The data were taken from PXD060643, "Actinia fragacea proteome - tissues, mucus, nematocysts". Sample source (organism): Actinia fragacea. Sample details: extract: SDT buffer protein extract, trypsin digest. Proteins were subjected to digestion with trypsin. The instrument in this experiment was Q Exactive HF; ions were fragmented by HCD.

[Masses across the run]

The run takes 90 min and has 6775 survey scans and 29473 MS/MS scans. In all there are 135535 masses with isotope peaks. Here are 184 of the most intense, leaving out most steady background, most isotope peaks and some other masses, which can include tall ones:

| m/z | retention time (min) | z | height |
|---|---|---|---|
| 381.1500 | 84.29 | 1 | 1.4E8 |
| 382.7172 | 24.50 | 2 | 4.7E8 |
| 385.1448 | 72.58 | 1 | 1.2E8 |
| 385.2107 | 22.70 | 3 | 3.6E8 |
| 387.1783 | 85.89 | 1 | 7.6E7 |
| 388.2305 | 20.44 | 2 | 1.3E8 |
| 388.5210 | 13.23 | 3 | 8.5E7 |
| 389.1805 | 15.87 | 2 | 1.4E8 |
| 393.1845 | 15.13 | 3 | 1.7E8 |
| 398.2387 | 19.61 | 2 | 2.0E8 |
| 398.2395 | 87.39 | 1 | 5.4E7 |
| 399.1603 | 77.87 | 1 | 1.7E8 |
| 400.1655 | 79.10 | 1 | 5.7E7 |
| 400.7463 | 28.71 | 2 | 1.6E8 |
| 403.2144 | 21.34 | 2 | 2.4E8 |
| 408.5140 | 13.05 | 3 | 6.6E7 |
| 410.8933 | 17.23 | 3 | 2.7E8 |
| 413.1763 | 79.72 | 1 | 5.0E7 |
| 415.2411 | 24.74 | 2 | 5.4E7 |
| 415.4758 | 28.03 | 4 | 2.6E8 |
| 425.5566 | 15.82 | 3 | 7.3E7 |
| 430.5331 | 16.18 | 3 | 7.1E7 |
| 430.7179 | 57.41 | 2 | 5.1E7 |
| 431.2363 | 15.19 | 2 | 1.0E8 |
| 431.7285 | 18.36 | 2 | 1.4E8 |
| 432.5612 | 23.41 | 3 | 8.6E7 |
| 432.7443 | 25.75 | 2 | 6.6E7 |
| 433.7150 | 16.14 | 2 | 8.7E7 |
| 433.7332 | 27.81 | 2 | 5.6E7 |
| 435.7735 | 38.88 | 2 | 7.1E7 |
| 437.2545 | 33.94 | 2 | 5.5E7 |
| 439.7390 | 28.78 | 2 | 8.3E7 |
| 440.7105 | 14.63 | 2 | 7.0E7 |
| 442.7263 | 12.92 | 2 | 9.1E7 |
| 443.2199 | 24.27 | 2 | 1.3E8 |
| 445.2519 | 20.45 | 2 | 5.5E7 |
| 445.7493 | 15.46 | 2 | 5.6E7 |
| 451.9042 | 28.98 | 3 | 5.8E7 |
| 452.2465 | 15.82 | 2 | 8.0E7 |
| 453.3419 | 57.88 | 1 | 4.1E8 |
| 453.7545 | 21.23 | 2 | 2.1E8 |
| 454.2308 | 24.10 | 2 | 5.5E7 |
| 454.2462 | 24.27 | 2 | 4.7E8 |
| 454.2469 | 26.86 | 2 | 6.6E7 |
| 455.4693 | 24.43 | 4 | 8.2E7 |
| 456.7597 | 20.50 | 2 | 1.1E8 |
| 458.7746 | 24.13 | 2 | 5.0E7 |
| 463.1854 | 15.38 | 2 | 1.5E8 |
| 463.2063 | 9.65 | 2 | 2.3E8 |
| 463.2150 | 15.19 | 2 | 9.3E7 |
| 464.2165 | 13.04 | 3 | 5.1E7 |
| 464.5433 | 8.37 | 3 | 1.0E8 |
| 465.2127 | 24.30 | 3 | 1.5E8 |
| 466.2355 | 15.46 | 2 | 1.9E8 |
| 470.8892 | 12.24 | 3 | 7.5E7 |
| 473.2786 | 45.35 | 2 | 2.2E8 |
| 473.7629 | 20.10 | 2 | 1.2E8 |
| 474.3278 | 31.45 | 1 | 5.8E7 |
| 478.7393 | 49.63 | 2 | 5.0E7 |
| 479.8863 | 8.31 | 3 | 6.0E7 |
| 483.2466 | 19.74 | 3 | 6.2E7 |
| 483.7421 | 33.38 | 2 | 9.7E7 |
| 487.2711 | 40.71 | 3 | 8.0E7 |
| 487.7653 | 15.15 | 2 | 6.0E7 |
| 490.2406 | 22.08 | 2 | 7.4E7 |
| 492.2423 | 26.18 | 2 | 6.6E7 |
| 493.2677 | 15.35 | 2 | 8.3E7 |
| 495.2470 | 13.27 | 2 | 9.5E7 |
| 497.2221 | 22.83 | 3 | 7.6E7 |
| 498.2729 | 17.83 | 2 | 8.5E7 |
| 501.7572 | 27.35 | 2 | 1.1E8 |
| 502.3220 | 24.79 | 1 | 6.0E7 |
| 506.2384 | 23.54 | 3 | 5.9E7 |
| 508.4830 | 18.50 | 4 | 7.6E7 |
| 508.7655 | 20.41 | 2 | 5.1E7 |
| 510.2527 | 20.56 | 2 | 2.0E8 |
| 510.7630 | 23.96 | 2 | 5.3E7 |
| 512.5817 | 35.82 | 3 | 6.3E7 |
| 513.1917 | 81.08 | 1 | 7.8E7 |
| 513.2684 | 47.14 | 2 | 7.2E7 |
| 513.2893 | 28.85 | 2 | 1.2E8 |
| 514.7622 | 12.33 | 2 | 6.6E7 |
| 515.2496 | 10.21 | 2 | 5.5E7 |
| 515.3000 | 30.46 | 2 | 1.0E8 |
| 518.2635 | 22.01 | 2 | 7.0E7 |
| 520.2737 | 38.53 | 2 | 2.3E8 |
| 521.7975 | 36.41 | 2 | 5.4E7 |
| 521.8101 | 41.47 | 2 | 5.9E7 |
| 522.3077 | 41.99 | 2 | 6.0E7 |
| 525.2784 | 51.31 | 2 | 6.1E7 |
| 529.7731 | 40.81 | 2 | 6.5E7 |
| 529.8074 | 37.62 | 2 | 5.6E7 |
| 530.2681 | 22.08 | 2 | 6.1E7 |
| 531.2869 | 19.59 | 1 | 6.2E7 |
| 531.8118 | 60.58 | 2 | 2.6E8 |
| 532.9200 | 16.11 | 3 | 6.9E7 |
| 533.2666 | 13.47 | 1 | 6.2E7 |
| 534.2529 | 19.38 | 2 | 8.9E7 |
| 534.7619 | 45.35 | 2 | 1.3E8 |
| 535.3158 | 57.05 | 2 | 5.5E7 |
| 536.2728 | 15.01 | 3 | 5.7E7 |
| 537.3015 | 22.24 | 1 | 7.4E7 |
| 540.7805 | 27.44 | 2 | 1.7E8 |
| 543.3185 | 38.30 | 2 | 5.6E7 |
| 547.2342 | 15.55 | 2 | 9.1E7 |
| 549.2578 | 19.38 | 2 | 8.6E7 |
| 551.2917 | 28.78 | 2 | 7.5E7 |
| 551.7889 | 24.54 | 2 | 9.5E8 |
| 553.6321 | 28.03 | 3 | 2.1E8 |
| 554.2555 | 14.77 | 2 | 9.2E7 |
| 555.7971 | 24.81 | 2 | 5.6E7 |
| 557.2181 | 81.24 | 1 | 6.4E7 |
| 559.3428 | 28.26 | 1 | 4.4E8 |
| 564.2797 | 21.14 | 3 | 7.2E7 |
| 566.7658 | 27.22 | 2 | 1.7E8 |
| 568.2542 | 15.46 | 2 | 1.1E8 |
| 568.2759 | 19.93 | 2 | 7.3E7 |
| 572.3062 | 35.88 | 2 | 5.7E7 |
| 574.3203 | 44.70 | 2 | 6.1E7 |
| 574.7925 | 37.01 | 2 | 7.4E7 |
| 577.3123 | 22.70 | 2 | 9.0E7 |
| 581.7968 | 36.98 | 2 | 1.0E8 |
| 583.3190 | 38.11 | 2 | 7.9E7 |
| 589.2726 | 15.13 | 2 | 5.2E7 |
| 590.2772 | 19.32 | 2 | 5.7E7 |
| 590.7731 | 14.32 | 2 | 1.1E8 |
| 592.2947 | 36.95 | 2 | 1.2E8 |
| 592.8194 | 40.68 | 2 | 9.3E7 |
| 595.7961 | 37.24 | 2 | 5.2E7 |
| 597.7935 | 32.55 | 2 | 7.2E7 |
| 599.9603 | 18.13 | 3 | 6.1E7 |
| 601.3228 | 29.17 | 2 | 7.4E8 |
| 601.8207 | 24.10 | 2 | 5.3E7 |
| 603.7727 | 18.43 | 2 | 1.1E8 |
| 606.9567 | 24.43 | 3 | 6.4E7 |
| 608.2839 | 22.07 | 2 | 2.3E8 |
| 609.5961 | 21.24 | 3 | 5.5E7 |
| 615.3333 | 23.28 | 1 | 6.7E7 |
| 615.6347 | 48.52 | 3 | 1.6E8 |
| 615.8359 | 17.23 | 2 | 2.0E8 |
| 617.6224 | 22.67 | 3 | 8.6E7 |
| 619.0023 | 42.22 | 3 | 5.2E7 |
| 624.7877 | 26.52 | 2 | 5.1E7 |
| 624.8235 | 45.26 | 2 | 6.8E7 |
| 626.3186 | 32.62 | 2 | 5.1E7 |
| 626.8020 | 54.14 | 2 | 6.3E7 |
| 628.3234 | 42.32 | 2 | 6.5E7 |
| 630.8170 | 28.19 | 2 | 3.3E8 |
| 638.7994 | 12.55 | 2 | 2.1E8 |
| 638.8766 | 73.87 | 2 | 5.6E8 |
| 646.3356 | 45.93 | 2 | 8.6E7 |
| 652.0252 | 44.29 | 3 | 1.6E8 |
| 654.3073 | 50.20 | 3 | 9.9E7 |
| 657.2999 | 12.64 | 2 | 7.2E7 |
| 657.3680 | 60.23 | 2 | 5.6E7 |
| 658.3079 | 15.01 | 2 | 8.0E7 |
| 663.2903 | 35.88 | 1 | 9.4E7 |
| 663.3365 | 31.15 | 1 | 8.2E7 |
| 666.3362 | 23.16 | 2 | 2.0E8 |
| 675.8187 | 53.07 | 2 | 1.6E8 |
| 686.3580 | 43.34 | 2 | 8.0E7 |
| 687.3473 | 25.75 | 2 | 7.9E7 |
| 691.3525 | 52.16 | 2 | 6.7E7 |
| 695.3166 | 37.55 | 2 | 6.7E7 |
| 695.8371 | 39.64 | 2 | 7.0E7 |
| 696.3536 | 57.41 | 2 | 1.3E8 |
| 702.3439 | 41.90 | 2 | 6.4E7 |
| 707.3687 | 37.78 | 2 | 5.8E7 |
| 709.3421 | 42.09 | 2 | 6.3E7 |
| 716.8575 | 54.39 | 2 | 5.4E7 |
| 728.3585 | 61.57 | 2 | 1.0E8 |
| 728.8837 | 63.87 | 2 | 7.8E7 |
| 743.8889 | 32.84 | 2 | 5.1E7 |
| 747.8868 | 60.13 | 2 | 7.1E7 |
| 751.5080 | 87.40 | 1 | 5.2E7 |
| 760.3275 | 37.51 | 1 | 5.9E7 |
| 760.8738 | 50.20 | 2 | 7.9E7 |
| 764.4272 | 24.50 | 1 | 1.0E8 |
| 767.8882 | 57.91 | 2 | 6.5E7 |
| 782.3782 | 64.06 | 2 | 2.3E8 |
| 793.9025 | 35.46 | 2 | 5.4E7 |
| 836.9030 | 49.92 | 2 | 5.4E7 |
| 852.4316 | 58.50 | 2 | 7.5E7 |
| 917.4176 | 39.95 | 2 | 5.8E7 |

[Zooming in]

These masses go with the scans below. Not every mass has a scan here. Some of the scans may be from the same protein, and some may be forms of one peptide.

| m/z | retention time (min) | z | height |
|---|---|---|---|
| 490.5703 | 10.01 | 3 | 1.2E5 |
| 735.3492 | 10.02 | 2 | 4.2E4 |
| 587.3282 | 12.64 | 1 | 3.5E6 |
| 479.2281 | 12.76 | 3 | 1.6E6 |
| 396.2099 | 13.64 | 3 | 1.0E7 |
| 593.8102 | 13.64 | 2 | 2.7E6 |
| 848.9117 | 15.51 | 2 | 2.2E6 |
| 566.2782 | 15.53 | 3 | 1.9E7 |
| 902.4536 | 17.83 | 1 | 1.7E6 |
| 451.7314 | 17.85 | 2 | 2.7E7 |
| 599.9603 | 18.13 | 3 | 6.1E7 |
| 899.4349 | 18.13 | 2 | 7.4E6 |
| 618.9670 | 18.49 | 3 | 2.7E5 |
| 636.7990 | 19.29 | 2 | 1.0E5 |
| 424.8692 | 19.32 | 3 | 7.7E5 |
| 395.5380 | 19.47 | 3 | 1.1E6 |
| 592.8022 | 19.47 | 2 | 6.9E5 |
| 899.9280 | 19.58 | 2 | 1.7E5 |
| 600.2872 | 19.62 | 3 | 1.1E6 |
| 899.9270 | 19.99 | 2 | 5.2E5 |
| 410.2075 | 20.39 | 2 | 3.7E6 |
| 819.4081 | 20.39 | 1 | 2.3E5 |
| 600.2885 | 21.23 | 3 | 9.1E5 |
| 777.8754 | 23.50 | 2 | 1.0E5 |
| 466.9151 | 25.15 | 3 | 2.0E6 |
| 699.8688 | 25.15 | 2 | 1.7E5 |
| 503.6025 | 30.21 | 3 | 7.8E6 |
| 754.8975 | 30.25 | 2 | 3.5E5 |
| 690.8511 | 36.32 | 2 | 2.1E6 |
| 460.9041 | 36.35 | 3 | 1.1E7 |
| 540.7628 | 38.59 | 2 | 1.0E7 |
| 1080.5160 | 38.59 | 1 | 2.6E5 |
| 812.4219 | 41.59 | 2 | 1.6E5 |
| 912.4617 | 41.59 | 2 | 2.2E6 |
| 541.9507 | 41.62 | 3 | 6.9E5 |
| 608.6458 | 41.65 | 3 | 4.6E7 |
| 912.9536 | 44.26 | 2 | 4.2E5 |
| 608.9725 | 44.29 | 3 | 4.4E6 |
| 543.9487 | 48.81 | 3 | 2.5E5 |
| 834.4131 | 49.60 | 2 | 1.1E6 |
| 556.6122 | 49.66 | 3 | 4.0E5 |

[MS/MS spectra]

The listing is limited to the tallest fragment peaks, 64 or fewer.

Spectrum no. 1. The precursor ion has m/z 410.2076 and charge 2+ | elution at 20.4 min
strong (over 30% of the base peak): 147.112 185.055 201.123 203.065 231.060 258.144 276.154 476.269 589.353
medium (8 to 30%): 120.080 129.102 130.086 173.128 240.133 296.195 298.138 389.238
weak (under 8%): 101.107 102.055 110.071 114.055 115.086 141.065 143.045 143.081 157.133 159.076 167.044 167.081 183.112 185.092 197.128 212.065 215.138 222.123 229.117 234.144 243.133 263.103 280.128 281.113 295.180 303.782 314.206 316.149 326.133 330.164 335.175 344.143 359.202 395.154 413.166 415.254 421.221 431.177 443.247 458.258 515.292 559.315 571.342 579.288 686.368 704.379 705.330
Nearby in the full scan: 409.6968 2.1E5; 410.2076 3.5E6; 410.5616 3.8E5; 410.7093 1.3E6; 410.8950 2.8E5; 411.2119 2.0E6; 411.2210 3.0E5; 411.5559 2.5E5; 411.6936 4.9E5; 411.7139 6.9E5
Candidate sequences:
  DDISIEK 0.99
From: Major antigen-like (LOC116302485, A0A6P8ILG1, Actinia tenebrosa)
Labelled peaks:
m/z 476.269: y4
m/z 589.353: y5
m/z 276.154: y2
m/z 203.065: a2
m/z 258.144: y2-H2O
m/z 231.060: b2
m/z 147.112: y1
m/z 201.123: internal IS
m/z 129.102: y1-H2O
m/z 173.128: internal IS-CO
m/z 389.238: y3
m/z 130.086: y1-NH3
m/z 296.195: internal ISI-H2O
m/z 704.379: y6
m/z 330.164: internal SIE
m/z 215.138: internal IE-CO
m/z 413.166: b4-H2O
m/z 243.133: internal IE
m/z 443.247: internal ISIE
m/z 316.149: a3
m/z 458.258: y4-H2O
m/z 571.342: y5-H2O
m/z 102.055: imm E
m/z 326.133: b3-H2O
m/z 183.112: internal IS-H2O
m/z 344.143: b3
m/z 229.117: internal DI
m/z 101.107: imm K
m/z 295.180: y5 2+
m/z 686.368: y6-H2O
m/z 431.177: b4
m/z 314.206: internal ISI

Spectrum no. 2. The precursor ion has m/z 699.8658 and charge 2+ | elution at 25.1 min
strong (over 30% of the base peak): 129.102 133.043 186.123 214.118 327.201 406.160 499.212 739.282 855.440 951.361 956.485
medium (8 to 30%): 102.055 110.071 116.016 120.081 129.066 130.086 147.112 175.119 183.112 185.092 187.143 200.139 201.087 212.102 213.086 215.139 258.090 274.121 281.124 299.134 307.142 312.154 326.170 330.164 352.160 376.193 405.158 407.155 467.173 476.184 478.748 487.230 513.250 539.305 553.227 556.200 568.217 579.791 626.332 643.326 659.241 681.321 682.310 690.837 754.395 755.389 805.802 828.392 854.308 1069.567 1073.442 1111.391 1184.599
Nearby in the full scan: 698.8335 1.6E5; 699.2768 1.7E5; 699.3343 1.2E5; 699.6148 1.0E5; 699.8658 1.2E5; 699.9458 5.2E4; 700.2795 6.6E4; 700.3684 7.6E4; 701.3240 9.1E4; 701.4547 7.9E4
Candidate sequences:
  ITDLTTQLHNSR 0.99
From: Major antigen-like (LOC116302485, A0A6P8ILG1, Actinia tenebrosa)
Labelled peaks:
m/z 956.485: y8
m/z 855.440: y7
m/z 513.250: y4
m/z 330.164: b3
m/z 1184.599: y10
m/z 626.332: y5
m/z 754.395: y6
m/z 187.143: a2
m/z 312.154: b3-H2O
m/z 215.139: b2
m/z 643.326: y11 2+
m/z 175.119: y1
m/z 1069.567: y9
m/z 110.071: imm H
m/z 376.193: y3
m/z 478.748: y8 2+
m/z 755.389: b7-H2O

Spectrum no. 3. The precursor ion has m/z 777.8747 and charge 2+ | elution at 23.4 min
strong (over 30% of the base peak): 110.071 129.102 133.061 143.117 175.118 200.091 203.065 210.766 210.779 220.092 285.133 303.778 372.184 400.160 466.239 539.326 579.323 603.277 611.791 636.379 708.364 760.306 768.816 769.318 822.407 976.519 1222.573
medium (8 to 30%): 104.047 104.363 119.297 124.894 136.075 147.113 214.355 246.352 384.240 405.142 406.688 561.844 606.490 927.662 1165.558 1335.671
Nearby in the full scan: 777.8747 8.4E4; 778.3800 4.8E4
Candidate sequences:
  TINHLENTNQGLSN 0.99
From: Major antigen-like (LOC116302485, A0A6P8ILG1, Actinia tenebrosa)
Labelled peaks:
m/z 611.791: b11 2+
m/z 220.092: y2
m/z 1222.573: b11
m/z 203.065: y2-NH3
m/z 110.071: imm H
m/z 603.277: b11-NH3 2+
m/z 133.061: y1
m/z 372.184: y4-H2O
m/z 579.323: b5
m/z 708.364: b6
m/z 466.239: b4
m/z 822.407: b7
m/z 1165.558: b10
m/z 1335.671: b12

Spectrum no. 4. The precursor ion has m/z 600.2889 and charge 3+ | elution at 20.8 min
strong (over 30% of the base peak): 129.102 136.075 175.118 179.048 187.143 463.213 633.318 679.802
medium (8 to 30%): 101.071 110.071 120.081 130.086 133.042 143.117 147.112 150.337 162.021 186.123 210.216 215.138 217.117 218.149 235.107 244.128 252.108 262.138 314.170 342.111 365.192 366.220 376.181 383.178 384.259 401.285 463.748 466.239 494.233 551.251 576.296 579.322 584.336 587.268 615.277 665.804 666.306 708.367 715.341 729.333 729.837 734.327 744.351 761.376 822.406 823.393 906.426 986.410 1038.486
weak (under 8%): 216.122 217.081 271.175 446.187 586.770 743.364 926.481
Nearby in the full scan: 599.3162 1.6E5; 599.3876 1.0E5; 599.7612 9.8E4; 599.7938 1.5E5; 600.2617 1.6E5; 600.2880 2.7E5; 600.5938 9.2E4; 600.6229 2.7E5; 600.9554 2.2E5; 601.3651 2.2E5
Compared with scan 3, the neutral mass is about 244.11 Da heavier. Shared peaks include scan 3's b4, b5 and b6.
Candidate sequences:
  TINHLEN(+0.98)TNQGLSNDK 0.80
  TINHLENTN(+0.98)QGLSNDK 0.15
From: Major antigen-like (LOC116302485, A0A6P8ILG1, Actinia tenebrosa)
Labelled peaks under the best match:
m/z 187.143: a2
m/z 633.318: y6
m/z 463.213: y4
m/z 129.102: y1-H2O
m/z 110.071: imm H
m/z 147.112: y1
m/z 262.138: y2
m/z 101.071: imm Q
m/z 244.128: y2-H2O
m/z 744.351: y7-NH3
m/z 708.367: b6
m/z 466.239: b4
m/z 576.296: y5
m/z 376.181: y3
m/z 130.086: y1-NH3
m/z 823.393: b7
m/z 215.138: b2
m/z 761.376: y7
m/z 365.192: internal INH
m/z 579.322: b5
m/z 906.426: b8-H2O
m/z 1038.486: b9
m/z 494.233: internal NHLE
m/z 743.364: y7-H2O
m/z 446.187: y4-NH3

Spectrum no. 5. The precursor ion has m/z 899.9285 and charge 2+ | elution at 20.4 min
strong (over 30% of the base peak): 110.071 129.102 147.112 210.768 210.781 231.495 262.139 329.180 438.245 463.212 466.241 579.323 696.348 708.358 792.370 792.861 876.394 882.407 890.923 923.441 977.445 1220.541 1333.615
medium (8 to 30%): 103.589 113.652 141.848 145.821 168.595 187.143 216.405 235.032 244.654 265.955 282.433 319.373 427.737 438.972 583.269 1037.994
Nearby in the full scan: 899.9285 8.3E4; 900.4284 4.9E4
Candidate sequences:
  TINHLENTN(+0.98)QGLSNDK 0.50
  TINHLENTNQGLSN(+0.98)DK 0.25
  TINHLENTNQ(+0.98)GLSNDK 0.20
From: Major antigen-like (LOC116302485, A0A6P8ILG1, Actinia tenebrosa)
Labelled peaks under the best match:
m/z 110.071: imm H
m/z 129.102: y1-H2O
m/z 1220.541: y11
m/z 708.358: b6
m/z 890.923: parent-H2O 2+
m/z 1333.615: y12
m/z 466.241: b4
m/z 438.245: a4
m/z 579.323: b5
m/z 792.861: y14 2+
m/z 262.139: y2
m/z 329.180: b3
m/z 463.212: y4
m/z 147.112: y1
m/z 977.445: y9
m/z 876.394: y8
m/z 923.441: b8
m/z 187.143: a2

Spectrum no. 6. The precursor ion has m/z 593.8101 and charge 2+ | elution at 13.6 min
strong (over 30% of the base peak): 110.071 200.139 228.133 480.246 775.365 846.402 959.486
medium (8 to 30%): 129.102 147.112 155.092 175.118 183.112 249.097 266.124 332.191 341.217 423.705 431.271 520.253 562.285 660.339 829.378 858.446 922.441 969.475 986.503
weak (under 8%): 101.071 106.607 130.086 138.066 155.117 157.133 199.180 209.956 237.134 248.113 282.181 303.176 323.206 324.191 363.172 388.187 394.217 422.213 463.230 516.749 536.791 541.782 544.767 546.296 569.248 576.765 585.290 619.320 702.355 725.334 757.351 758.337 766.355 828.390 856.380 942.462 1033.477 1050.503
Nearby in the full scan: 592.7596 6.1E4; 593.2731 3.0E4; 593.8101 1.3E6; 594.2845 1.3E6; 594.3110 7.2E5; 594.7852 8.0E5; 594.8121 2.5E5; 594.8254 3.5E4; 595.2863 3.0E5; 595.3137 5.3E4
Candidate sequences:
  NLLADNDKQR 0.99
From: Major antigen-like (LOC116302485, A0A6P8ILG1, Actinia tenebrosa)
Labelled peaks:
m/z 846.402: y7
m/z 200.139: a2
m/z 959.486: y8
m/z 228.133: b2
m/z 775.365: y6
m/z 480.246: y8 2+
m/z 660.339: y5
m/z 341.217: b3
m/z 431.271: y3
m/z 423.705: y7 2+
m/z 175.118: y1
m/z 829.378: y7-NH3
m/z 388.187: y6 2+
m/z 942.462: y8-NH3
m/z 536.791: y9 2+
m/z 303.176: y2
m/z 758.337: y6-NH3
m/z 828.390: y7-H2O
m/z 101.071: imm Q
m/z 757.351: y6-H2O
m/z 546.296: y4
m/z 323.206: b3-H2O
m/z 324.191: b3-NH3

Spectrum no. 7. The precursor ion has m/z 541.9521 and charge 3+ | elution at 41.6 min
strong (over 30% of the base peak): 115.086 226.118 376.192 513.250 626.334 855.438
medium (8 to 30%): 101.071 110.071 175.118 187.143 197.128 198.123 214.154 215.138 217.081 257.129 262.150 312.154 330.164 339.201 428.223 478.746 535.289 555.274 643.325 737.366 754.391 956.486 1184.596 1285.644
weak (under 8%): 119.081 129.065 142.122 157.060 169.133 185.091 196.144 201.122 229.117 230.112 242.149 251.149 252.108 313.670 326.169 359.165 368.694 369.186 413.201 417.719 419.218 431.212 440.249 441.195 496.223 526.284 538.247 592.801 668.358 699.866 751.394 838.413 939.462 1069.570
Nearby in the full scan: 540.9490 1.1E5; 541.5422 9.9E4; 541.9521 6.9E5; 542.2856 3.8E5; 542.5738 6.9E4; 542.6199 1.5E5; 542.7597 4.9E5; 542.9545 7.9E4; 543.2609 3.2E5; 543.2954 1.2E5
Against scan 2, the neutral mass is about 225.12 Da heavier. The peaks in common include that scan's y5, y6, y7, y8, y8 2+, y9, y10 and y11 2+. Moved by the same mass: that scan's b2 to 440.249 (b4 here), b3 to 555.274 (b5 here).
Candidate sequences:
  PQITDLTTQLHNSR 0.99
From: Major antigen-like (LOC116302485, A0A6P8ILG1, Actinia tenebrosa)
Labelled peaks:
m/z 226.118: b2
m/z 513.250: y4
m/z 626.334: y5
m/z 855.438: y7
m/z 376.192: y3
m/z 956.486: y8
m/z 198.123: a2
m/z 754.391: y6
m/z 330.164: internal ITD
m/z 214.154: internal QI-CO
m/z 555.274: b5
m/z 101.071: imm Q
m/z 217.081: internal TD
m/z 197.128: internal IT-H2O
m/z 339.201: b3
m/z 110.071: imm H
m/z 257.129: y4 2+
m/z 312.154: internal ITD-H2O
m/z 262.150: y2
m/z 187.143: internal IT-CO
m/z 215.138: internal IT
m/z 428.223: y7 2+
m/z 1184.596: y10
m/z 478.746: y8 2+
m/z 1285.644: y11
m/z 643.325: y11 2+
m/z 175.118: y1
m/z 737.366: y6-NH3
m/z 535.289: y9 2+
m/z 201.122: internal DL-CO
m/z 1069.570: y9
m/z 230.112: internal TQ
m/z 496.223: y4-NH3
m/z 369.186: y6-NH3 2+
m/z 431.212: internal TDLT
m/z 242.149: internal QI
m/z 592.801: y10 2+
m/z 313.670: y5 2+
m/z 359.165: y3-NH3
m/z 440.249: b4
m/z 668.358: b6
m/z 229.117: internal DL
m/z 526.284: y9-H2O 2+
m/z 252.108: internal HN
m/z 538.247: b5-NH3
m/z 751.394: b7-H2O
m/z 939.462: y8-NH3
m/z 699.866: y12 2+
m/z 368.694: y6-H2O 2+
m/z 251.149: internal LH
m/z 838.413: y7-NH3
m/z 419.218: y7-H2O 2+

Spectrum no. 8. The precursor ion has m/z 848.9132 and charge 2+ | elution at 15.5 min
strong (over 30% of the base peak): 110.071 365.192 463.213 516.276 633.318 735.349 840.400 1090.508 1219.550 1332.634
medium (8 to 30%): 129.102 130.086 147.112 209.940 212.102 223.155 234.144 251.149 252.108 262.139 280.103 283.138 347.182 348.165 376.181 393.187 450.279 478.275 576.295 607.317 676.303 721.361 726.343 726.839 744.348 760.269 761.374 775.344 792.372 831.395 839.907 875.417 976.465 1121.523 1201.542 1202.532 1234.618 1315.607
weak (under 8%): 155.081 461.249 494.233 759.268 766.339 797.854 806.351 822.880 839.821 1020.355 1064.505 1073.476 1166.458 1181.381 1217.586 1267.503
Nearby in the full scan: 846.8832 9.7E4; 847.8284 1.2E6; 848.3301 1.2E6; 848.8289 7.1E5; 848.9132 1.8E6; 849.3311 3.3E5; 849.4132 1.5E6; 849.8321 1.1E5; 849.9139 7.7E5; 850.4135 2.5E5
Candidate sequences:
  INHLENTNQGLSNDK 0.99
From: Major antigen-like (LOC116302485, A0A6P8ILG1, Actinia tenebrosa)
Labelled peaks:
m/z 365.192: b3
m/z 735.349: y13 2+
m/z 1219.550: y11
m/z 1332.634: y12
m/z 463.213: y4
m/z 110.071: imm H
m/z 840.400: parent-NH3 2+
m/z 1090.508: y10
m/z 633.318: y6
m/z 478.275: b4
m/z 147.112: y1
m/z 792.372: y14 2+
m/z 251.149: internal HL
m/z 607.317: b5
m/z 348.165: b3-NH3
m/z 262.139: y2
m/z 1202.532: y11-NH3
m/z 976.465: y9
m/z 129.102: y1-H2O
m/z 875.417: y8
m/z 376.181: y3
m/z 347.182: b3-H2O
m/z 726.839: y13-NH3 2+
m/z 252.108: internal NH
m/z 1234.618: b11
m/z 1201.542: y11-H2O
m/z 223.155: internal HL-CO
m/z 839.907: parent-H2O 2+
m/z 576.295: y5
m/z 1121.523: b10
m/z 130.086: y1-NH3
m/z 721.361: b6
m/z 761.374: y7
m/z 726.343: y13-H2O 2+
m/z 1315.607: y12-NH3
m/z 450.279: a4
m/z 744.348: y7-NH3
m/z 1217.586: b11-NH3
m/z 494.233: internal NHLE
m/z 1073.476: y10-NH3
m/z 461.249: b4-NH3
m/z 1064.505: b9

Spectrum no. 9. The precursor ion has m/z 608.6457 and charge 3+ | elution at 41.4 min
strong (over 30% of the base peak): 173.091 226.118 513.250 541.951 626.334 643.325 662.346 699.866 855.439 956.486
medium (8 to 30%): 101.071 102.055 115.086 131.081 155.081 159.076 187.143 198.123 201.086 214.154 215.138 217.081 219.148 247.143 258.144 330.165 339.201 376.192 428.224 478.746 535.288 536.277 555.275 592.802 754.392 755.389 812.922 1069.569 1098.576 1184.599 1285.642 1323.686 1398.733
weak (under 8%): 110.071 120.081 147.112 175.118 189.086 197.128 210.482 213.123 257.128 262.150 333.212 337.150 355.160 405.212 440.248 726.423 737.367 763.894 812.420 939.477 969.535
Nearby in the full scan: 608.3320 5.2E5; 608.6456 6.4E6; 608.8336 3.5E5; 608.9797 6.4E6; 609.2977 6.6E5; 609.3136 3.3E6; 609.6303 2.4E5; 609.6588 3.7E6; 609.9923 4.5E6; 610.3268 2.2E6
Compared with scan 7, the neutral mass is about 200.08 Da heavier. The two peak together, so the shorter may have broken off the longer in the ion source. Shared peaks include that scan's y8 2+, y9, y9 2+, y10, y10 2+, y11, y11 2+ and y12 2+.
Candidate sequences:
  AEPQITDLTTQLHNSR 0.99
From: Major antigen-like (LOC116302485, A0A6P8ILG1, Actinia tenebrosa)
Labelled peaks:
m/z 226.118: internal PQ
m/z 513.250: y4
m/z 173.091: a2
m/z 643.325: y11 2+
m/z 541.951: y14 3+
m/z 699.866: y12 2+
m/z 855.439: y7
m/z 626.334: y5
m/z 956.486: y8
m/z 755.389: y13-NH3 2+
m/z 376.192: y3
m/z 754.392: y6
m/z 339.201: internal PQI
m/z 201.086: b2
m/z 1285.642: y11
m/z 198.123: internal PQ-CO
m/z 187.143: internal IT-CO
m/z 555.275: internal PQITD
m/z 102.055: imm E
m/z 330.165: internal ITD
m/z 592.802: y10 2+
m/z 1069.569: y9
m/z 535.288: y9 2+
m/z 478.746: y8 2+
m/z 1184.599: y10
m/z 217.081: internal TD
m/z 428.224: y7 2+
m/z 812.922: y14 2+ isotope
m/z 215.138: internal IT
m/z 1398.733: y12
m/z 101.071: imm Q
m/z 257.128: y4 2+
m/z 812.420: y14 2+
m/z 262.150: y2
m/z 337.150: internal EPQ-H2O
m/z 763.894: y13 2+
m/z 189.086: internal TD-CO
m/z 110.071: imm H
m/z 175.118: y1
m/z 440.248: internal PQIT
m/z 197.128: internal IT-H2O
m/z 737.367: y6-NH3
m/z 355.160: internal EPQ

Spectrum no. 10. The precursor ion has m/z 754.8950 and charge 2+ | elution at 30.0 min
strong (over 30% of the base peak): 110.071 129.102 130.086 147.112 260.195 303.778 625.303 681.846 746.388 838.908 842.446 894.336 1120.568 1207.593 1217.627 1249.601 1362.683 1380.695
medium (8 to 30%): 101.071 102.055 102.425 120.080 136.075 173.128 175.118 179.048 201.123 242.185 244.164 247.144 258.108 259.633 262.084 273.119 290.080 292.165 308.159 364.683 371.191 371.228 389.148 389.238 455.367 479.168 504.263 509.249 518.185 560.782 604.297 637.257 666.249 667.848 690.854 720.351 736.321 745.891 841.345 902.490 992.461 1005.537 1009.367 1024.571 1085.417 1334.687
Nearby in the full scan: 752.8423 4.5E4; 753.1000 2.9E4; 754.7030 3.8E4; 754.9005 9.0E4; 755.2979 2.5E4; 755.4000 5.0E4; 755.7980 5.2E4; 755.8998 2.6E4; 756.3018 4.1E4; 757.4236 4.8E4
Candidate sequences:
  KYTVDRLEDEIK 0.90
From: Major antigen-like (LOC116302485, A0A6P8ILG1, Actinia tenebrosa)
Labelled peaks:
m/z 129.102: y1-H2O
m/z 1249.601: b10
m/z 147.112: y1
m/z 625.303: b10 2+
m/z 1120.568: b9
m/z 1217.627: y10
m/z 260.195: y2
m/z 746.388: y6
m/z 1362.683: b11
m/z 681.846: b11 2+
m/z 130.086: y1-NH3
m/z 1380.695: y11
m/z 690.854: y11 2+
m/z 745.891: parent-H2O 2+
m/z 902.490: y7
m/z 136.075: imm Y
m/z 173.128: internal TV-CO
m/z 1334.687: a11
m/z 389.238: y3
m/z 102.055: imm E
m/z 201.123: internal TV
m/z 560.782: b9 2+
m/z 1005.537: b8
m/z 292.165: b2
m/z 504.263: y4
m/z 242.185: y2-H2O
m/z 371.228: y3-H2O

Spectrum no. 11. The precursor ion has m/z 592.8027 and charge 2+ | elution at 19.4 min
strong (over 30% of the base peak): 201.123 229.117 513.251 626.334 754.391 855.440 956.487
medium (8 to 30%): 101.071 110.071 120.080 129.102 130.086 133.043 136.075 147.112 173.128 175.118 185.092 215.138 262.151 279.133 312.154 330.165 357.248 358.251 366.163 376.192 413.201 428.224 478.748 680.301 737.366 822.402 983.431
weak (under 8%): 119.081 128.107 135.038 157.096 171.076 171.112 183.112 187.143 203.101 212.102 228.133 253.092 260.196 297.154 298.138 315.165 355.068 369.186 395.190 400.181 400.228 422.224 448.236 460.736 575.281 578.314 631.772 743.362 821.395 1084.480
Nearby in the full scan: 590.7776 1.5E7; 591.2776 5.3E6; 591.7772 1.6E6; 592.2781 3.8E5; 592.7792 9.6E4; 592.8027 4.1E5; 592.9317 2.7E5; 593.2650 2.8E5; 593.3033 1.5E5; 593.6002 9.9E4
Compared with scan 2, the neutral mass is about 214.13 Da lighter. The peaks in common include scan 2's y1, y3, y4, y5, y6, y7, y8 and y8 2+.
Candidate sequences:
  DLTTQLHNSR 0.99
From: Major antigen-like (LOC116302485, A0A6P8ILG1, Actinia tenebrosa)
Labelled peaks:
m/z 201.123: a2
m/z 513.251: y4
m/z 855.440: y7
m/z 956.487: y8
m/z 626.334: y5
m/z 229.117: b2
m/z 754.391: y6
m/z 376.192: y3
m/z 175.118: y1
m/z 478.748: y8 2+
m/z 110.071: imm H
m/z 101.071: imm Q
m/z 330.165: b3
m/z 185.092: internal TT-H2O
m/z 312.154: b3-H2O
m/z 428.224: y7 2+
m/z 262.151: y2
m/z 413.201: b4-H2O
m/z 737.366: y6-NH3
m/z 215.138: internal LT
m/z 369.186: y6-NH3 2+
m/z 203.101: internal TT
m/z 187.143: internal LT-CO

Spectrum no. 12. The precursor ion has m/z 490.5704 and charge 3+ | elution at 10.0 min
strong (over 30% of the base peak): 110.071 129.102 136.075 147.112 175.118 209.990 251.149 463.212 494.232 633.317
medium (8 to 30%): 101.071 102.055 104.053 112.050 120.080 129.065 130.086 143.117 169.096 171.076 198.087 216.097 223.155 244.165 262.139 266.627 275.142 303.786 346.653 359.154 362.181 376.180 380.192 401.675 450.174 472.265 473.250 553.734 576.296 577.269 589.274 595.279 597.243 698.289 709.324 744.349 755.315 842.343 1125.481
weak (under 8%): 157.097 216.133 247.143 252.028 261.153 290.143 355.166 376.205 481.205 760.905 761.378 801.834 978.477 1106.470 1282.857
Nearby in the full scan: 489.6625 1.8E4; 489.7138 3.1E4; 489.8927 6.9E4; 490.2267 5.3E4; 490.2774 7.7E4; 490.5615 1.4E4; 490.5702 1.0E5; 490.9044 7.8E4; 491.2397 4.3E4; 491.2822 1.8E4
Relative to scan 8, the neutral mass is about 227.12 Da lighter. The peaks in common include that scan's y1, y2, y3, y4, y5, y6 and y7. Moved by the same mass: that scan's b4 to 251.149 (b2 here), b5 to 380.192 (b3 here), b6 to 494.232 (b4 here).
Candidate sequences:
  HLENTNQGLSNDK 0.99
From: Major antigen-like (LOC116302485, A0A6P8ILG1, Actinia tenebrosa)
Labelled peaks:
m/z 129.102: y1-H2O
m/z 463.212: y4
m/z 633.317: y6
m/z 110.071: imm H
m/z 251.149: b2
m/z 147.112: y1
m/z 494.232: b4
m/z 595.279: b5
m/z 223.155: a2
m/z 262.139: y2
m/z 101.071: imm Q
m/z 380.192: b3
m/z 744.349: y7-NH3
m/z 576.296: y5
m/z 130.086: y1-NH3
m/z 577.269: b5-H2O
m/z 376.180: y3
m/z 362.181: b3-H2O
m/z 346.653: b6-NH3 2+
m/z 198.087: internal NT-H2O
m/z 709.324: b6
m/z 359.154: y3-NH3
m/z 102.055: imm E
m/z 216.097: internal NT
m/z 761.378: y7
m/z 355.166: b6 2+

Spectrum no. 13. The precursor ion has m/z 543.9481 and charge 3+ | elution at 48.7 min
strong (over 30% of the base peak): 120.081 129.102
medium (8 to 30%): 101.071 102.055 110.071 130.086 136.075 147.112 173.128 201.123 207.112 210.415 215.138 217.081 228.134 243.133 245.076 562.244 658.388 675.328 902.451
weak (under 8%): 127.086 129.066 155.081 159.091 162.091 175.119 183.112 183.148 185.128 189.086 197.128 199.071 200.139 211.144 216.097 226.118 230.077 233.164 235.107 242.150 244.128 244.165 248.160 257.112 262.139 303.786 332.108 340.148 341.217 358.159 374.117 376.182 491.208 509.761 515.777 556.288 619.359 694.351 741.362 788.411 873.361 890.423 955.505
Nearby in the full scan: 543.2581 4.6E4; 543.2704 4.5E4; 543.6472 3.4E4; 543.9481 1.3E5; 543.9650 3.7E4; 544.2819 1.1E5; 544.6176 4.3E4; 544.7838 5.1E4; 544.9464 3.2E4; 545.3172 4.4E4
Candidate sequences:
  LEDEIKNLLADNDK 0.99
From: Major antigen-like (LOC116302485, A0A6P8ILG1, Actinia tenebrosa)
Labelled peaks:
m/z 129.102: y1-H2O
m/z 215.138: a2
m/z 562.244: y5
m/z 147.112: y1
m/z 243.133: b2
m/z 675.328: y6
m/z 902.451: y8
m/z 102.055: imm E
m/z 130.086: y1-NH3
m/z 376.182: y3
m/z 358.159: b3
m/z 374.117: internal EDE
m/z 262.139: y2
m/z 694.351: y12 2+
m/z 515.777: y9 2+
m/z 788.411: y7
m/z 491.208: y4
m/z 955.505: b8
m/z 341.217: internal NLL
m/z 340.148: b3-H2O
m/z 244.128: y2-H2O

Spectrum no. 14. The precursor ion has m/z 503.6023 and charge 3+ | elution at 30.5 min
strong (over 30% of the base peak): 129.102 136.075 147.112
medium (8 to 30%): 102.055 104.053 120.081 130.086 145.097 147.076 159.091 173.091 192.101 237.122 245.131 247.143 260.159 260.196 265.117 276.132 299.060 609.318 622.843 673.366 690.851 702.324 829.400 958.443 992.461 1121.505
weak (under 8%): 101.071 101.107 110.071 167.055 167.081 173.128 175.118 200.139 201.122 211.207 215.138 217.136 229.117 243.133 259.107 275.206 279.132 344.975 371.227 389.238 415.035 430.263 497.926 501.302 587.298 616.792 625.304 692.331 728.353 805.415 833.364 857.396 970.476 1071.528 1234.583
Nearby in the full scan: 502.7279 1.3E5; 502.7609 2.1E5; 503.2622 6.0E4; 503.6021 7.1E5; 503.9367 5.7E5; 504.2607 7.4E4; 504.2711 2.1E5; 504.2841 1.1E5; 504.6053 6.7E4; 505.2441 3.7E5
The same neutral mass as scan 10, at another charge. The peaks in common include that scan's b10 2+, y1, y2, y3 and y11 2+.
Candidate sequences:
  KYTVDRLEDEIK 0.90
From: Major antigen-like (LOC116302485, A0A6P8ILG1, Actinia tenebrosa)
Labelled peaks:
m/z 129.102: y1-H2O
m/z 136.075: imm Y
m/z 147.112: y1
m/z 130.086: y1-NH3
m/z 690.851: y11 2+
m/z 609.318: y10 2+
m/z 260.196: y2
m/z 102.055: imm E
m/z 497.926: parent-NH3 3+
m/z 101.107: a1
m/z 371.227: y3-H2O
m/z 625.304: b10 2+
m/z 616.792: b10-NH3 2+
m/z 389.238: y3

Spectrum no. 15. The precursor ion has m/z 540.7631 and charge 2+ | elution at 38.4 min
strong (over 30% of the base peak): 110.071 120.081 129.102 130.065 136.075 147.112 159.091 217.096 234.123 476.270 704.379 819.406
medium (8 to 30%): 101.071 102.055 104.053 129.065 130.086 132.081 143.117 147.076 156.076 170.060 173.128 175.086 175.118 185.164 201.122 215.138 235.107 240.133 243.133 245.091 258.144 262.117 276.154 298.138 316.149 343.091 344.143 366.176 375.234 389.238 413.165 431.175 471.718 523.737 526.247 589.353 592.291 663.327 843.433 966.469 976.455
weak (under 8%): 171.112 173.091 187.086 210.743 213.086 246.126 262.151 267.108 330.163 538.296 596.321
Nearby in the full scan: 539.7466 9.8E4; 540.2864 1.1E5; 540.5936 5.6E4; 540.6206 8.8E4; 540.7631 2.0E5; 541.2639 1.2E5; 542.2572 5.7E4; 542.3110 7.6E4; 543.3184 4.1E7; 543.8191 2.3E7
Compared with scan 1, the neutral mass is about 261.11 Da heavier. The peaks in common include that scan's y1, y2, y3, y4, y5 and y6.
Candidate sequences:
  NFDDISIEK 0.99
From: Major antigen-like (LOC116302485, A0A6P8ILG1, Actinia tenebrosa)
Labelled peaks:
m/z 120.081: imm F
m/z 234.123: a2
m/z 129.102: y1-H2O
m/z 819.406: y7
m/z 476.270: y4
m/z 147.112: y1
m/z 704.379: y6
m/z 258.144: y2-H2O
m/z 589.353: y5
m/z 130.086: y1-NH3
m/z 276.154: y2
m/z 102.055: imm E
m/z 389.238: y3
m/z 262.117: b2
m/z 431.175: internal DDIS
m/z 966.469: y8
m/z 344.143: internal DDI
m/z 316.149: internal DIS
m/z 298.138: internal DIS-H2O
m/z 245.091: b2-NH3
m/z 330.163: internal SIE

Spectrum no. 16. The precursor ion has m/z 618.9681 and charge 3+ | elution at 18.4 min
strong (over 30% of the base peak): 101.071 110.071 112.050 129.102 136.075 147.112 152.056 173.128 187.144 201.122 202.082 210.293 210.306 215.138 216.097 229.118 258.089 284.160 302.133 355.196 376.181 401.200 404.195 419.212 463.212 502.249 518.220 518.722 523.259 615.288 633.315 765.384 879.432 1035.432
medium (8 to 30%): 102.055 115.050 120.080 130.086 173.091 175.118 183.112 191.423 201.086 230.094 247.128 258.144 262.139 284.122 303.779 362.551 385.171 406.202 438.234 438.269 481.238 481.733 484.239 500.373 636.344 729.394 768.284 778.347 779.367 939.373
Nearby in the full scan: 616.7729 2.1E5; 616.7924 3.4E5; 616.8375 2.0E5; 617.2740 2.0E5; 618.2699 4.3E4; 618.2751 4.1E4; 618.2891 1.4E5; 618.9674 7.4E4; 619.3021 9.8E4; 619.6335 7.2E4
Against scan 8, the neutral mass is about 158.07 Da heavier. Shared peaks include scan 8's y1, y2, y3, y4 and y6. Shifted by that mass: scan 8's b3 to 523.259 (b4 here), b4 to 636.344 (b5 here), b5 to 765.384 (b6 here), b6 to 879.432 (b7 here).
Candidate sequences:
  TINH(+57.02)LENTNQGLSNDK 0.75
From: Major antigen-like (LOC116302485, A0A6P8ILG1, Actinia tenebrosa), if the peptide is right
Labelled peaks:
m/z 187.144: a2
m/z 129.102: y1-H2O
m/z 110.071: imm H
m/z 633.315: y6
m/z 147.112: y1
m/z 463.212: y4
m/z 101.071: imm Q
m/z 376.181: y3
m/z 765.384: b6
m/z 523.259: b4
m/z 215.138: b2
m/z 879.432: b7
m/z 130.086: y1-NH3
m/z 258.144: internal GLS
m/z 636.344: b5
m/z 262.139: y2
m/z 102.055: imm E
m/z 481.733: b8-H2O 2+

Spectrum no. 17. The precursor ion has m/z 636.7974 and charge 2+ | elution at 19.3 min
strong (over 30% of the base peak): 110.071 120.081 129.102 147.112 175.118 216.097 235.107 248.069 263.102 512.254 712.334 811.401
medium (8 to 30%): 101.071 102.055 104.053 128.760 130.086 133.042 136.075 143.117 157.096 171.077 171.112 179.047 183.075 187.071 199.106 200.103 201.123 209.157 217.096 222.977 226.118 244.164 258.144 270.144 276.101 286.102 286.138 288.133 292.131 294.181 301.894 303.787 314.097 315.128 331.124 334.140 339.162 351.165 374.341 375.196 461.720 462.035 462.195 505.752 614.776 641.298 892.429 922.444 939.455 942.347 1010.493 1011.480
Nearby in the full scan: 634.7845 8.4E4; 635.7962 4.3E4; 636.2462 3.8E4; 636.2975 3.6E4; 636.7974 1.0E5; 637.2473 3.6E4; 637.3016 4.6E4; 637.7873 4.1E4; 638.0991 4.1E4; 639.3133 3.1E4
Candidate sequences:
  FDAQVAEHAER 0.99
From: Major antigen-like (LOC116302485, A0A6P8ILG1, Actinia tenebrosa)
Labelled peaks:
m/z 712.334: y6
m/z 120.081: imm F
m/z 811.401: y7
m/z 263.102: b2
m/z 110.071: imm H
m/z 512.254: y4
m/z 175.118: y1
m/z 235.107: a2
m/z 939.455: y8
m/z 200.103: internal AQ
m/z 101.071: imm Q
m/z 641.298: y5
m/z 171.112: internal VA
m/z 461.720: y8-NH3 2+
m/z 1010.493: y9
m/z 102.055: imm E
m/z 334.140: b3
m/z 187.071: internal DA
m/z 462.195: b4
m/z 315.128: internal DAQ
m/z 505.752: y9 2+
m/z 375.196: y3
m/z 143.117: internal VA-CO

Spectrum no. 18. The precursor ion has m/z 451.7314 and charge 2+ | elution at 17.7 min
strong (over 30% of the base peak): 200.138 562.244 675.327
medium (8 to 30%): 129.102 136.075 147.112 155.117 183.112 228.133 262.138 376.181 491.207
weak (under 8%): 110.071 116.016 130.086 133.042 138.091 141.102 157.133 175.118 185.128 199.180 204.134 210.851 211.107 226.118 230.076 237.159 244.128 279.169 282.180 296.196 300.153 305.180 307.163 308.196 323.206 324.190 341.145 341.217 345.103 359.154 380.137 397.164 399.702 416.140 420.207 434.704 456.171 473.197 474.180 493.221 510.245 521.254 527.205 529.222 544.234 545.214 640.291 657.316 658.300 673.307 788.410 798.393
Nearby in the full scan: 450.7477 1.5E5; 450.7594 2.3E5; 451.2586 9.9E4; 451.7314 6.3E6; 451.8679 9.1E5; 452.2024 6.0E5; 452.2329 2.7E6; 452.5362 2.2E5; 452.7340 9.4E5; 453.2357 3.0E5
Compared with scan 6, this peptide measures about 284.16 Da lighter. The peaks in common include that scan's b2 and b3. Shifted by that mass: scan 6's y3 to 147.112 (y1 here), y4 to 262.138 (y2 here), y5 to 376.181 (y3 here), y6 to 491.207 (y4 here), y7 to 562.244 (y5 here).
Candidate sequences:
  NLLADNDK 0.99
From: Major antigen-like (LOC116302485, A0A6P8ILG1, Actinia tenebrosa)
Labelled peaks:
m/z 200.138: a2
m/z 675.327: y6
m/z 562.244: y5
m/z 228.133: b2
m/z 376.181: y3
m/z 491.207: y4
m/z 129.102: y1-H2O
m/z 262.138: y2
m/z 147.112: y1
m/z 341.217: b3
m/z 359.154: y3-NH3
m/z 130.086: y1-NH3
m/z 474.180: y4-NH3
m/z 416.140: internal ADND
m/z 345.103: internal DND
m/z 230.076: internal DN
m/z 185.128: internal LA
m/z 544.234: y5-H2O
m/z 658.300: y6-NH3
m/z 788.410: y7
m/z 157.133: internal LA-CO
m/z 545.214: y5-NH3
m/z 300.153: internal LAD
m/z 657.316: y6-H2O
m/z 324.190: b3-NH3
m/z 323.206: b3-H2O
m/z 473.197: y4-H2O
m/z 244.128: y2-H2O
m/z 211.107: b2-NH3

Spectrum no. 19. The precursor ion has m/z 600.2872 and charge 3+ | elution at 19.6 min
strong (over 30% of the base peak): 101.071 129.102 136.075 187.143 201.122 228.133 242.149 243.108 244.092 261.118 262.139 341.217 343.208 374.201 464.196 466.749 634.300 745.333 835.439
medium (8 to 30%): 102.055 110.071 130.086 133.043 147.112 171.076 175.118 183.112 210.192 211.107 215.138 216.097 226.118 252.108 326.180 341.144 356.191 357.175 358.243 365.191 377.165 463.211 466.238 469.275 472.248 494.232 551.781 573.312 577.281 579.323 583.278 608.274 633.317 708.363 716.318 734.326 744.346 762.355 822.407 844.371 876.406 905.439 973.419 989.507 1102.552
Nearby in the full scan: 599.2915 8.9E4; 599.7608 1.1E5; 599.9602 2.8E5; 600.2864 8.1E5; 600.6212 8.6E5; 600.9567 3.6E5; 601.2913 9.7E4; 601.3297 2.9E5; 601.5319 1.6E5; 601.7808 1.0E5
Relative to scan 3, this peptide measures about 244.10 Da heavier. Shared peaks include that scan's b4, b5, b6 and b7. Moved by the same mass: scan 3's y1 to 377.165 (y3 here), y2 to 464.196 (y4 here).
Candidate sequences:
  TINHLENTNQGLSN(+0.98)DK 0.99
From: Major antigen-like (LOC116302485, A0A6P8ILG1, Actinia tenebrosa)
Labelled peaks:
m/z 187.143: a2
m/z 634.300: y6
m/z 464.196: y4
m/z 262.139: y2
m/z 129.102: y1-H2O
m/z 101.071: imm Q
m/z 745.333: y7-NH3
m/z 147.112: y1
m/z 110.071: imm H
m/z 708.363: b6
m/z 577.281: y5
m/z 102.055: imm E
m/z 579.323: b5
m/z 357.175: internal LEN
m/z 822.407: b7
m/z 365.191: internal INH
m/z 215.138: b2
m/z 744.346: y7-H2O
m/z 583.278: b10 2+
m/z 466.238: b4
m/z 876.406: y8
m/z 130.086: y1-NH3
m/z 377.165: y3
m/z 494.232: internal NHLE
m/z 762.355: y7
m/z 905.439: b8-H2O

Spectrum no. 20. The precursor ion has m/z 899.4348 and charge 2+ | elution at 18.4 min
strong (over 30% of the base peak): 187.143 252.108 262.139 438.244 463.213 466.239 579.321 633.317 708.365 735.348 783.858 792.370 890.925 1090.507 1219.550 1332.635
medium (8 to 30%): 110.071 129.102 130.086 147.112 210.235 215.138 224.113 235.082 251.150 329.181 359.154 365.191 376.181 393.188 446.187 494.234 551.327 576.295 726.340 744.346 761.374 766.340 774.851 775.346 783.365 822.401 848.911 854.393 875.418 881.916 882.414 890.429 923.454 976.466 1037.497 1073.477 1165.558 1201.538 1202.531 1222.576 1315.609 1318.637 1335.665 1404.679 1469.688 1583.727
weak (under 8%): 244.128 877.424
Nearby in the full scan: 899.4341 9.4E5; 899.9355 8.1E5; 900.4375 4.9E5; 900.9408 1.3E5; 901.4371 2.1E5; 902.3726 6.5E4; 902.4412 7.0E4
Compared with scan 19, this peptide measures about 0.98 Da lighter. Shared peaks include that scan's b2, b4, b5, b6, b7, y1 and y2. Moved by the same mass: that scan's y3 to 376.181, y4 to 463.213, y5 to 576.295, y6 to 633.317, y7 to 761.374.
Candidate sequences:
  TINHLENTNQGLSNDK 0.99
From: Major antigen-like (LOC116302485, A0A6P8ILG1, Actinia tenebrosa)
Labelled peaks:
m/z 1219.550: y11
m/z 463.213: y4
m/z 1332.635: y12
m/z 890.925: parent-NH3 2+
m/z 792.370: y14 2+
m/z 466.239: b4
m/z 633.317: y6
m/z 579.321: b5
m/z 735.348: y13 2+
m/z 187.143: a2
m/z 1090.507: y10
m/z 438.244: a4
m/z 262.139: y2
m/z 252.108: internal NH
m/z 783.858: y14-NH3 2+
m/z 708.365: b6
m/z 110.071: imm H
m/z 376.181: y3
m/z 551.327: a5
m/z 147.112: y1
m/z 890.429: parent-H2O 2+
m/z 976.466: y9
m/z 1202.531: y11-NH3
m/z 1165.558: b10
m/z 1469.688: y13
m/z 1335.665: b12
m/z 215.138: b2
m/z 875.418: y8
m/z 1037.497: b9
m/z 129.102: y1-H2O
m/z 365.191: internal INH
m/z 1222.576: b11
m/z 744.346: y7-NH3
m/z 576.295: y5
m/z 359.154: y3-NH3
m/z 224.113: internal NH-CO
m/z 761.374: y7
m/z 130.086: y1-NH3
m/z 1201.538: y11-H2O
m/z 822.401: b7
m/z 1583.727: y14
m/z 1315.609: y12-NH3
m/z 494.234: internal NHLE
m/z 1073.477: y10-NH3
m/z 848.911: y15 2+
m/z 783.365: y14-H2O 2+
m/z 446.187: y4-NH3
m/z 726.340: y13-H2O 2+
m/z 1318.637: b12-NH3
m/z 251.150: internal HL
m/z 923.454: b8
m/z 329.181: b3
m/z 1404.679: b13-H2O
m/z 244.128: y2-H2O

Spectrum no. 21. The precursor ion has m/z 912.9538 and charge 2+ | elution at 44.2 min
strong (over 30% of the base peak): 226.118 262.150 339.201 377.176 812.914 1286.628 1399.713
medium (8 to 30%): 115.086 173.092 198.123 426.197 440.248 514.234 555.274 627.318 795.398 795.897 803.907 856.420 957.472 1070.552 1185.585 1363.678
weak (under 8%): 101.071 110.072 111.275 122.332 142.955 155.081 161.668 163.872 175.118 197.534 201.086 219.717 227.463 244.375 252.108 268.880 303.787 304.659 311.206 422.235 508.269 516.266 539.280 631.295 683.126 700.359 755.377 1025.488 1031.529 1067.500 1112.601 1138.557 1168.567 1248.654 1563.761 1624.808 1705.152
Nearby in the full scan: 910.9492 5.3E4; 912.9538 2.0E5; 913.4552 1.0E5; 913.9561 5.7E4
Against scan 9, the neutral mass is about 0.98 Da heavier. Recurring here: scan 9's b2, y1 and y2. Moved by the same mass: that scan's y3 to 377.176, y4 to 514.234, y5 to 627.318, y6 to 755.377, y7 to 856.420.
Candidate sequences:
  AEPQITDLTTQLHN(+0.98)SR 0.99
From: Major antigen-like (LOC116302485, A0A6P8ILG1, Actinia tenebrosa)
Labelled peaks:
m/z 812.914: y14 2+
m/z 226.118: internal PQ
m/z 262.150: y2
m/z 1286.628: y11
m/z 1399.713: y12
m/z 377.176: y3
m/z 339.201: internal PQI
m/z 1185.585: y10
m/z 957.472: y8
m/z 514.234: y4
m/z 555.274: internal PQITD
m/z 856.420: y7
m/z 803.907: y14-H2O 2+
m/z 426.197: b4
m/z 627.318: y5
m/z 173.092: a2
m/z 198.123: internal PQ-CO
m/z 440.248: internal PQIT
m/z 201.086: b2
m/z 1624.808: y14
m/z 755.377: y6
m/z 539.280: b5
m/z 175.118: y1
m/z 700.359: y12 2+
m/z 1563.761: b14
m/z 101.071: imm Q
m/z 110.072: imm H

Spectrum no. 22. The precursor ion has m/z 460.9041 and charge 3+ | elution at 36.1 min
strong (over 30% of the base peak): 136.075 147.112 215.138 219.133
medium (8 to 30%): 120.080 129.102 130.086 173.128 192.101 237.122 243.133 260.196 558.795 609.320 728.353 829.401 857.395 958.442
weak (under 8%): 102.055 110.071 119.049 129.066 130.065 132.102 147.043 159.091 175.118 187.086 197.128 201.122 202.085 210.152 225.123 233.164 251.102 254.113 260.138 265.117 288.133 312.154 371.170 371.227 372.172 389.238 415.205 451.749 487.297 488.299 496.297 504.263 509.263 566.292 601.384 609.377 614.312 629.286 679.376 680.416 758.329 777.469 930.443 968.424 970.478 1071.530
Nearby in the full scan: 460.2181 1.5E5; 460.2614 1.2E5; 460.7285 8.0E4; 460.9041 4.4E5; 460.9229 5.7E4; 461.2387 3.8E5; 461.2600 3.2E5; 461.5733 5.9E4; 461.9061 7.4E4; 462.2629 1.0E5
Compared with scan 10, this peptide measures about 128.08 Da lighter. The peaks in common include scan 10's y1, y2, y3 and y4.
Candidate sequences:
  YTVDRLEDEIK 0.99
From: Major antigen-like (LOC116302485, A0A6P8ILG1, Actinia tenebrosa)
Labelled peaks:
m/z 136.075: imm Y
m/z 215.138: internal LE-CO
m/z 147.112: y1
m/z 609.320: y10 2+
m/z 558.795: y9 2+
m/z 129.102: y1-H2O
m/z 237.122: a2
m/z 260.196: y2
m/z 130.086: y1-NH3
m/z 243.133: internal LE
m/z 173.128: internal TV-CO
m/z 201.122: internal TV
m/z 102.055: imm E
m/z 389.238: y3
m/z 225.123: internal LE-H2O
m/z 265.117: b2
m/z 509.263: y8 2+
m/z 451.749: y7 2+
m/z 371.227: y3-H2O
m/z 504.263: y4

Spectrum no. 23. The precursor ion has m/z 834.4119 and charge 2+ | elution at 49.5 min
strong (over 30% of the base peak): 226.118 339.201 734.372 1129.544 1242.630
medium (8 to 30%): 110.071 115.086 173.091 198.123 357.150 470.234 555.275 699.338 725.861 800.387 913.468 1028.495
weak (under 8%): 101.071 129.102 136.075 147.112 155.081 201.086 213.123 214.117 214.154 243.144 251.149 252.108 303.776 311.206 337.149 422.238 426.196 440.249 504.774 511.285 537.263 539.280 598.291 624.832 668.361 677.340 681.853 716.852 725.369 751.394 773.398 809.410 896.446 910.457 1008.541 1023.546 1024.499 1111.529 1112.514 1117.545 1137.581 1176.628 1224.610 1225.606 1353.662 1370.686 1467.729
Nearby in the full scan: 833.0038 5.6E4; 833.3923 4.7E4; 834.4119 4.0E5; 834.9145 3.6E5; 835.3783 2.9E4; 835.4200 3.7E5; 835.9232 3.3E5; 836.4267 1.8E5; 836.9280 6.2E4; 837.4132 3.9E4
Compared with scan 9, this peptide measures about 156.11 Da lighter. The peaks in common include scan 9's b2. Moved by the same mass: scan 9's y4 to 357.150 (y3 here), y5 to 470.234 (y4 here), y6 to 598.291 (y5 here), y7 to 699.338 (y6 here), y8 to 800.387 (y7 here).
Candidate sequences:
  AEPQITDLTTQLHNS 0.99
From: Major antigen-like (LOC116302485, A0A6P8ILG1, Actinia tenebrosa)
Labelled peaks:
m/z 226.118: internal PQ
m/z 1129.544: y10
m/z 734.372: y13 2+
m/z 1242.630: y11
m/z 339.201: internal PQI
m/z 357.150: y3
m/z 800.387: y7
m/z 725.861: y13-NH3 2+
m/z 699.338: y6
m/z 1028.495: y9
m/z 470.234: y4
m/z 198.123: internal PQ-CO
m/z 110.071: imm H
m/z 913.468: y8
m/z 555.275: internal PQITD
m/z 173.091: a2
m/z 201.086: b2
m/z 426.196: b4
m/z 725.369: y13-H2O 2+
m/z 598.291: y5
m/z 1467.729: y13
m/z 440.249: internal PQIT
m/z 539.280: b5
m/z 1112.514: y10-NH3
m/z 1353.662: y12-NH3
m/z 1111.529: y10-H2O
m/z 251.149: internal LH
m/z 252.108: internal HN
m/z 896.446: y8-NH3
m/z 1225.606: y11-NH3
m/z 101.071: imm Q
m/z 1370.686: y12
m/z 511.285: a5
m/z 668.361: internal PQITDL
m/z 1224.610: y11-H2O

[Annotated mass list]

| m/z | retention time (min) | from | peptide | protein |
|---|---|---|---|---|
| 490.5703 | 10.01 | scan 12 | HLENTNQGLSNDK | Major antigen-like (A0A6P8ILG1) |
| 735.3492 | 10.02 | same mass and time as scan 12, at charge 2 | HLENTNQGLSNDK | Major antigen-like (A0A6P8ILG1) |
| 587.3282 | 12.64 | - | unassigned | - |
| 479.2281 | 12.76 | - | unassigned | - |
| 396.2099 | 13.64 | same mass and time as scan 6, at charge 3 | NLLADNDKQR | Major antigen-like (A0A6P8ILG1) |
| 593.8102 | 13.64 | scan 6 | NLLADNDKQR | Major antigen-like (A0A6P8ILG1) |
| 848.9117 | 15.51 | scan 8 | INHLENTNQGLSNDK | Major antigen-like (A0A6P8ILG1) |
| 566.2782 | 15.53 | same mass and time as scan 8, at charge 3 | INHLENTNQGLSNDK | Major antigen-like (A0A6P8ILG1) |
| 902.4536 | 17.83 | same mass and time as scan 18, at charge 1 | NLLADNDK | Major antigen-like (A0A6P8ILG1) |
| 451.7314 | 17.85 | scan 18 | NLLADNDK | Major antigen-like (A0A6P8ILG1) |
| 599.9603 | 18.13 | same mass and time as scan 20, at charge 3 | TINHLENTNQGLSNDK | Major antigen-like (A0A6P8ILG1) |
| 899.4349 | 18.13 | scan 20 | TINHLENTNQGLSNDK | Major antigen-like (A0A6P8ILG1) |
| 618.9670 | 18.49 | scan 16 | TINH(+57.02)LENTNQGLSNDK (uncertain) | Major antigen-like (A0A6P8ILG1), if the peptide is right |
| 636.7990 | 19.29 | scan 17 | FDAQVAEHAER | Major antigen-like (A0A6P8ILG1) |
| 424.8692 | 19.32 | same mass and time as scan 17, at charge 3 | FDAQVAEHAER | Major antigen-like (A0A6P8ILG1) |
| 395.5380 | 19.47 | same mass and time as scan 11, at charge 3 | DLTTQLHNSR | Major antigen-like (A0A6P8ILG1) |
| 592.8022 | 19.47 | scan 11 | DLTTQLHNSR | Major antigen-like (A0A6P8ILG1) |
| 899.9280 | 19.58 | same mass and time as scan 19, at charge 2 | TINHLENTNQGLSN(+0.98)DK | Major antigen-like (A0A6P8ILG1) |
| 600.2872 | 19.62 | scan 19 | TINHLENTNQGLSN(+0.98)DK | Major antigen-like (A0A6P8ILG1) |
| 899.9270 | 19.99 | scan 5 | TINHLENTN(+0.98)QGLSNDK (site uncertain) | Major antigen-like (A0A6P8ILG1) |
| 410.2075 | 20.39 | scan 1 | DDISIEK | Major antigen-like (A0A6P8ILG1) |
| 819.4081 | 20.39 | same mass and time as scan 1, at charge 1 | DDISIEK | Major antigen-like (A0A6P8ILG1) |
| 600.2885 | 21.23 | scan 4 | TINHLEN(+0.98)TNQGLSNDK (site uncertain) | Major antigen-like (A0A6P8ILG1) |
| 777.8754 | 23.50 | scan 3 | TINHLENTNQGLSN | Major antigen-like (A0A6P8ILG1) |
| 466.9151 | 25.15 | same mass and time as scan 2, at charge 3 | ITDLTTQLHNSR | Major antigen-like (A0A6P8ILG1) |
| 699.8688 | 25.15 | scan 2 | ITDLTTQLHNSR | Major antigen-like (A0A6P8ILG1) |
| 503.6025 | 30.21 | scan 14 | KYTVDRLEDEIK | Major antigen-like (A0A6P8ILG1) |
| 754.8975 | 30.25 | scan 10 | KYTVDRLEDEIK | Major antigen-like (A0A6P8ILG1) |
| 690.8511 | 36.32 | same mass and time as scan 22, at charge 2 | YTVDRLEDEIK | Major antigen-like (A0A6P8ILG1) |
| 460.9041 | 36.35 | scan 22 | YTVDRLEDEIK | Major antigen-like (A0A6P8ILG1) |
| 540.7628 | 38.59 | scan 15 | NFDDISIEK | Major antigen-like (A0A6P8ILG1) |
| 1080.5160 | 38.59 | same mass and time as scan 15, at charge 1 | NFDDISIEK | Major antigen-like (A0A6P8ILG1) |
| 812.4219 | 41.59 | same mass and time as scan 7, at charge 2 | PQITDLTTQLHNSR | Major antigen-like (A0A6P8ILG1) |
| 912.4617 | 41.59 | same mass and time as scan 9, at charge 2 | AEPQITDLTTQLHNSR | Major antigen-like (A0A6P8ILG1) |
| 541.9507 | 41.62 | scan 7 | PQITDLTTQLHNSR | Major antigen-like (A0A6P8ILG1) |
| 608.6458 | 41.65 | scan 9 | AEPQITDLTTQLHNSR | Major antigen-like (A0A6P8ILG1) |
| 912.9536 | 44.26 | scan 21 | AEPQITDLTTQLHN(+0.98)SR | Major antigen-like (A0A6P8ILG1) |
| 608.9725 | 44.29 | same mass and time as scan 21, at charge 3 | AEPQITDLTTQLHN(+0.98)SR | Major antigen-like (A0A6P8ILG1) |
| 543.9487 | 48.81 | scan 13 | LEDEIKNLLADNDK | Major antigen-like (A0A6P8ILG1) |
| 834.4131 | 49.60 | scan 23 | AEPQITDLTTQLHNS | Major antigen-like (A0A6P8ILG1) |
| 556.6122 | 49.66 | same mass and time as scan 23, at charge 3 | AEPQITDLTTQLHNS | Major antigen-like (A0A6P8ILG1) |

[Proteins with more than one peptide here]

- Scans 1, 2, 3, 4, 5, 6, 7, 8, 9, 10, 11, 12, 13, 14, 15, 17, 18, 19, 20, 21, 22 and 23: 17 peptides of Major antigen-like (LOC116302485, A0A6P8ILG1, Actinia tenebrosa). These scans cover residues 2283-2315, 2342-2357, 2439-2447 and 2460-2475 of its 2835 residues. Scan 16 may belong here too.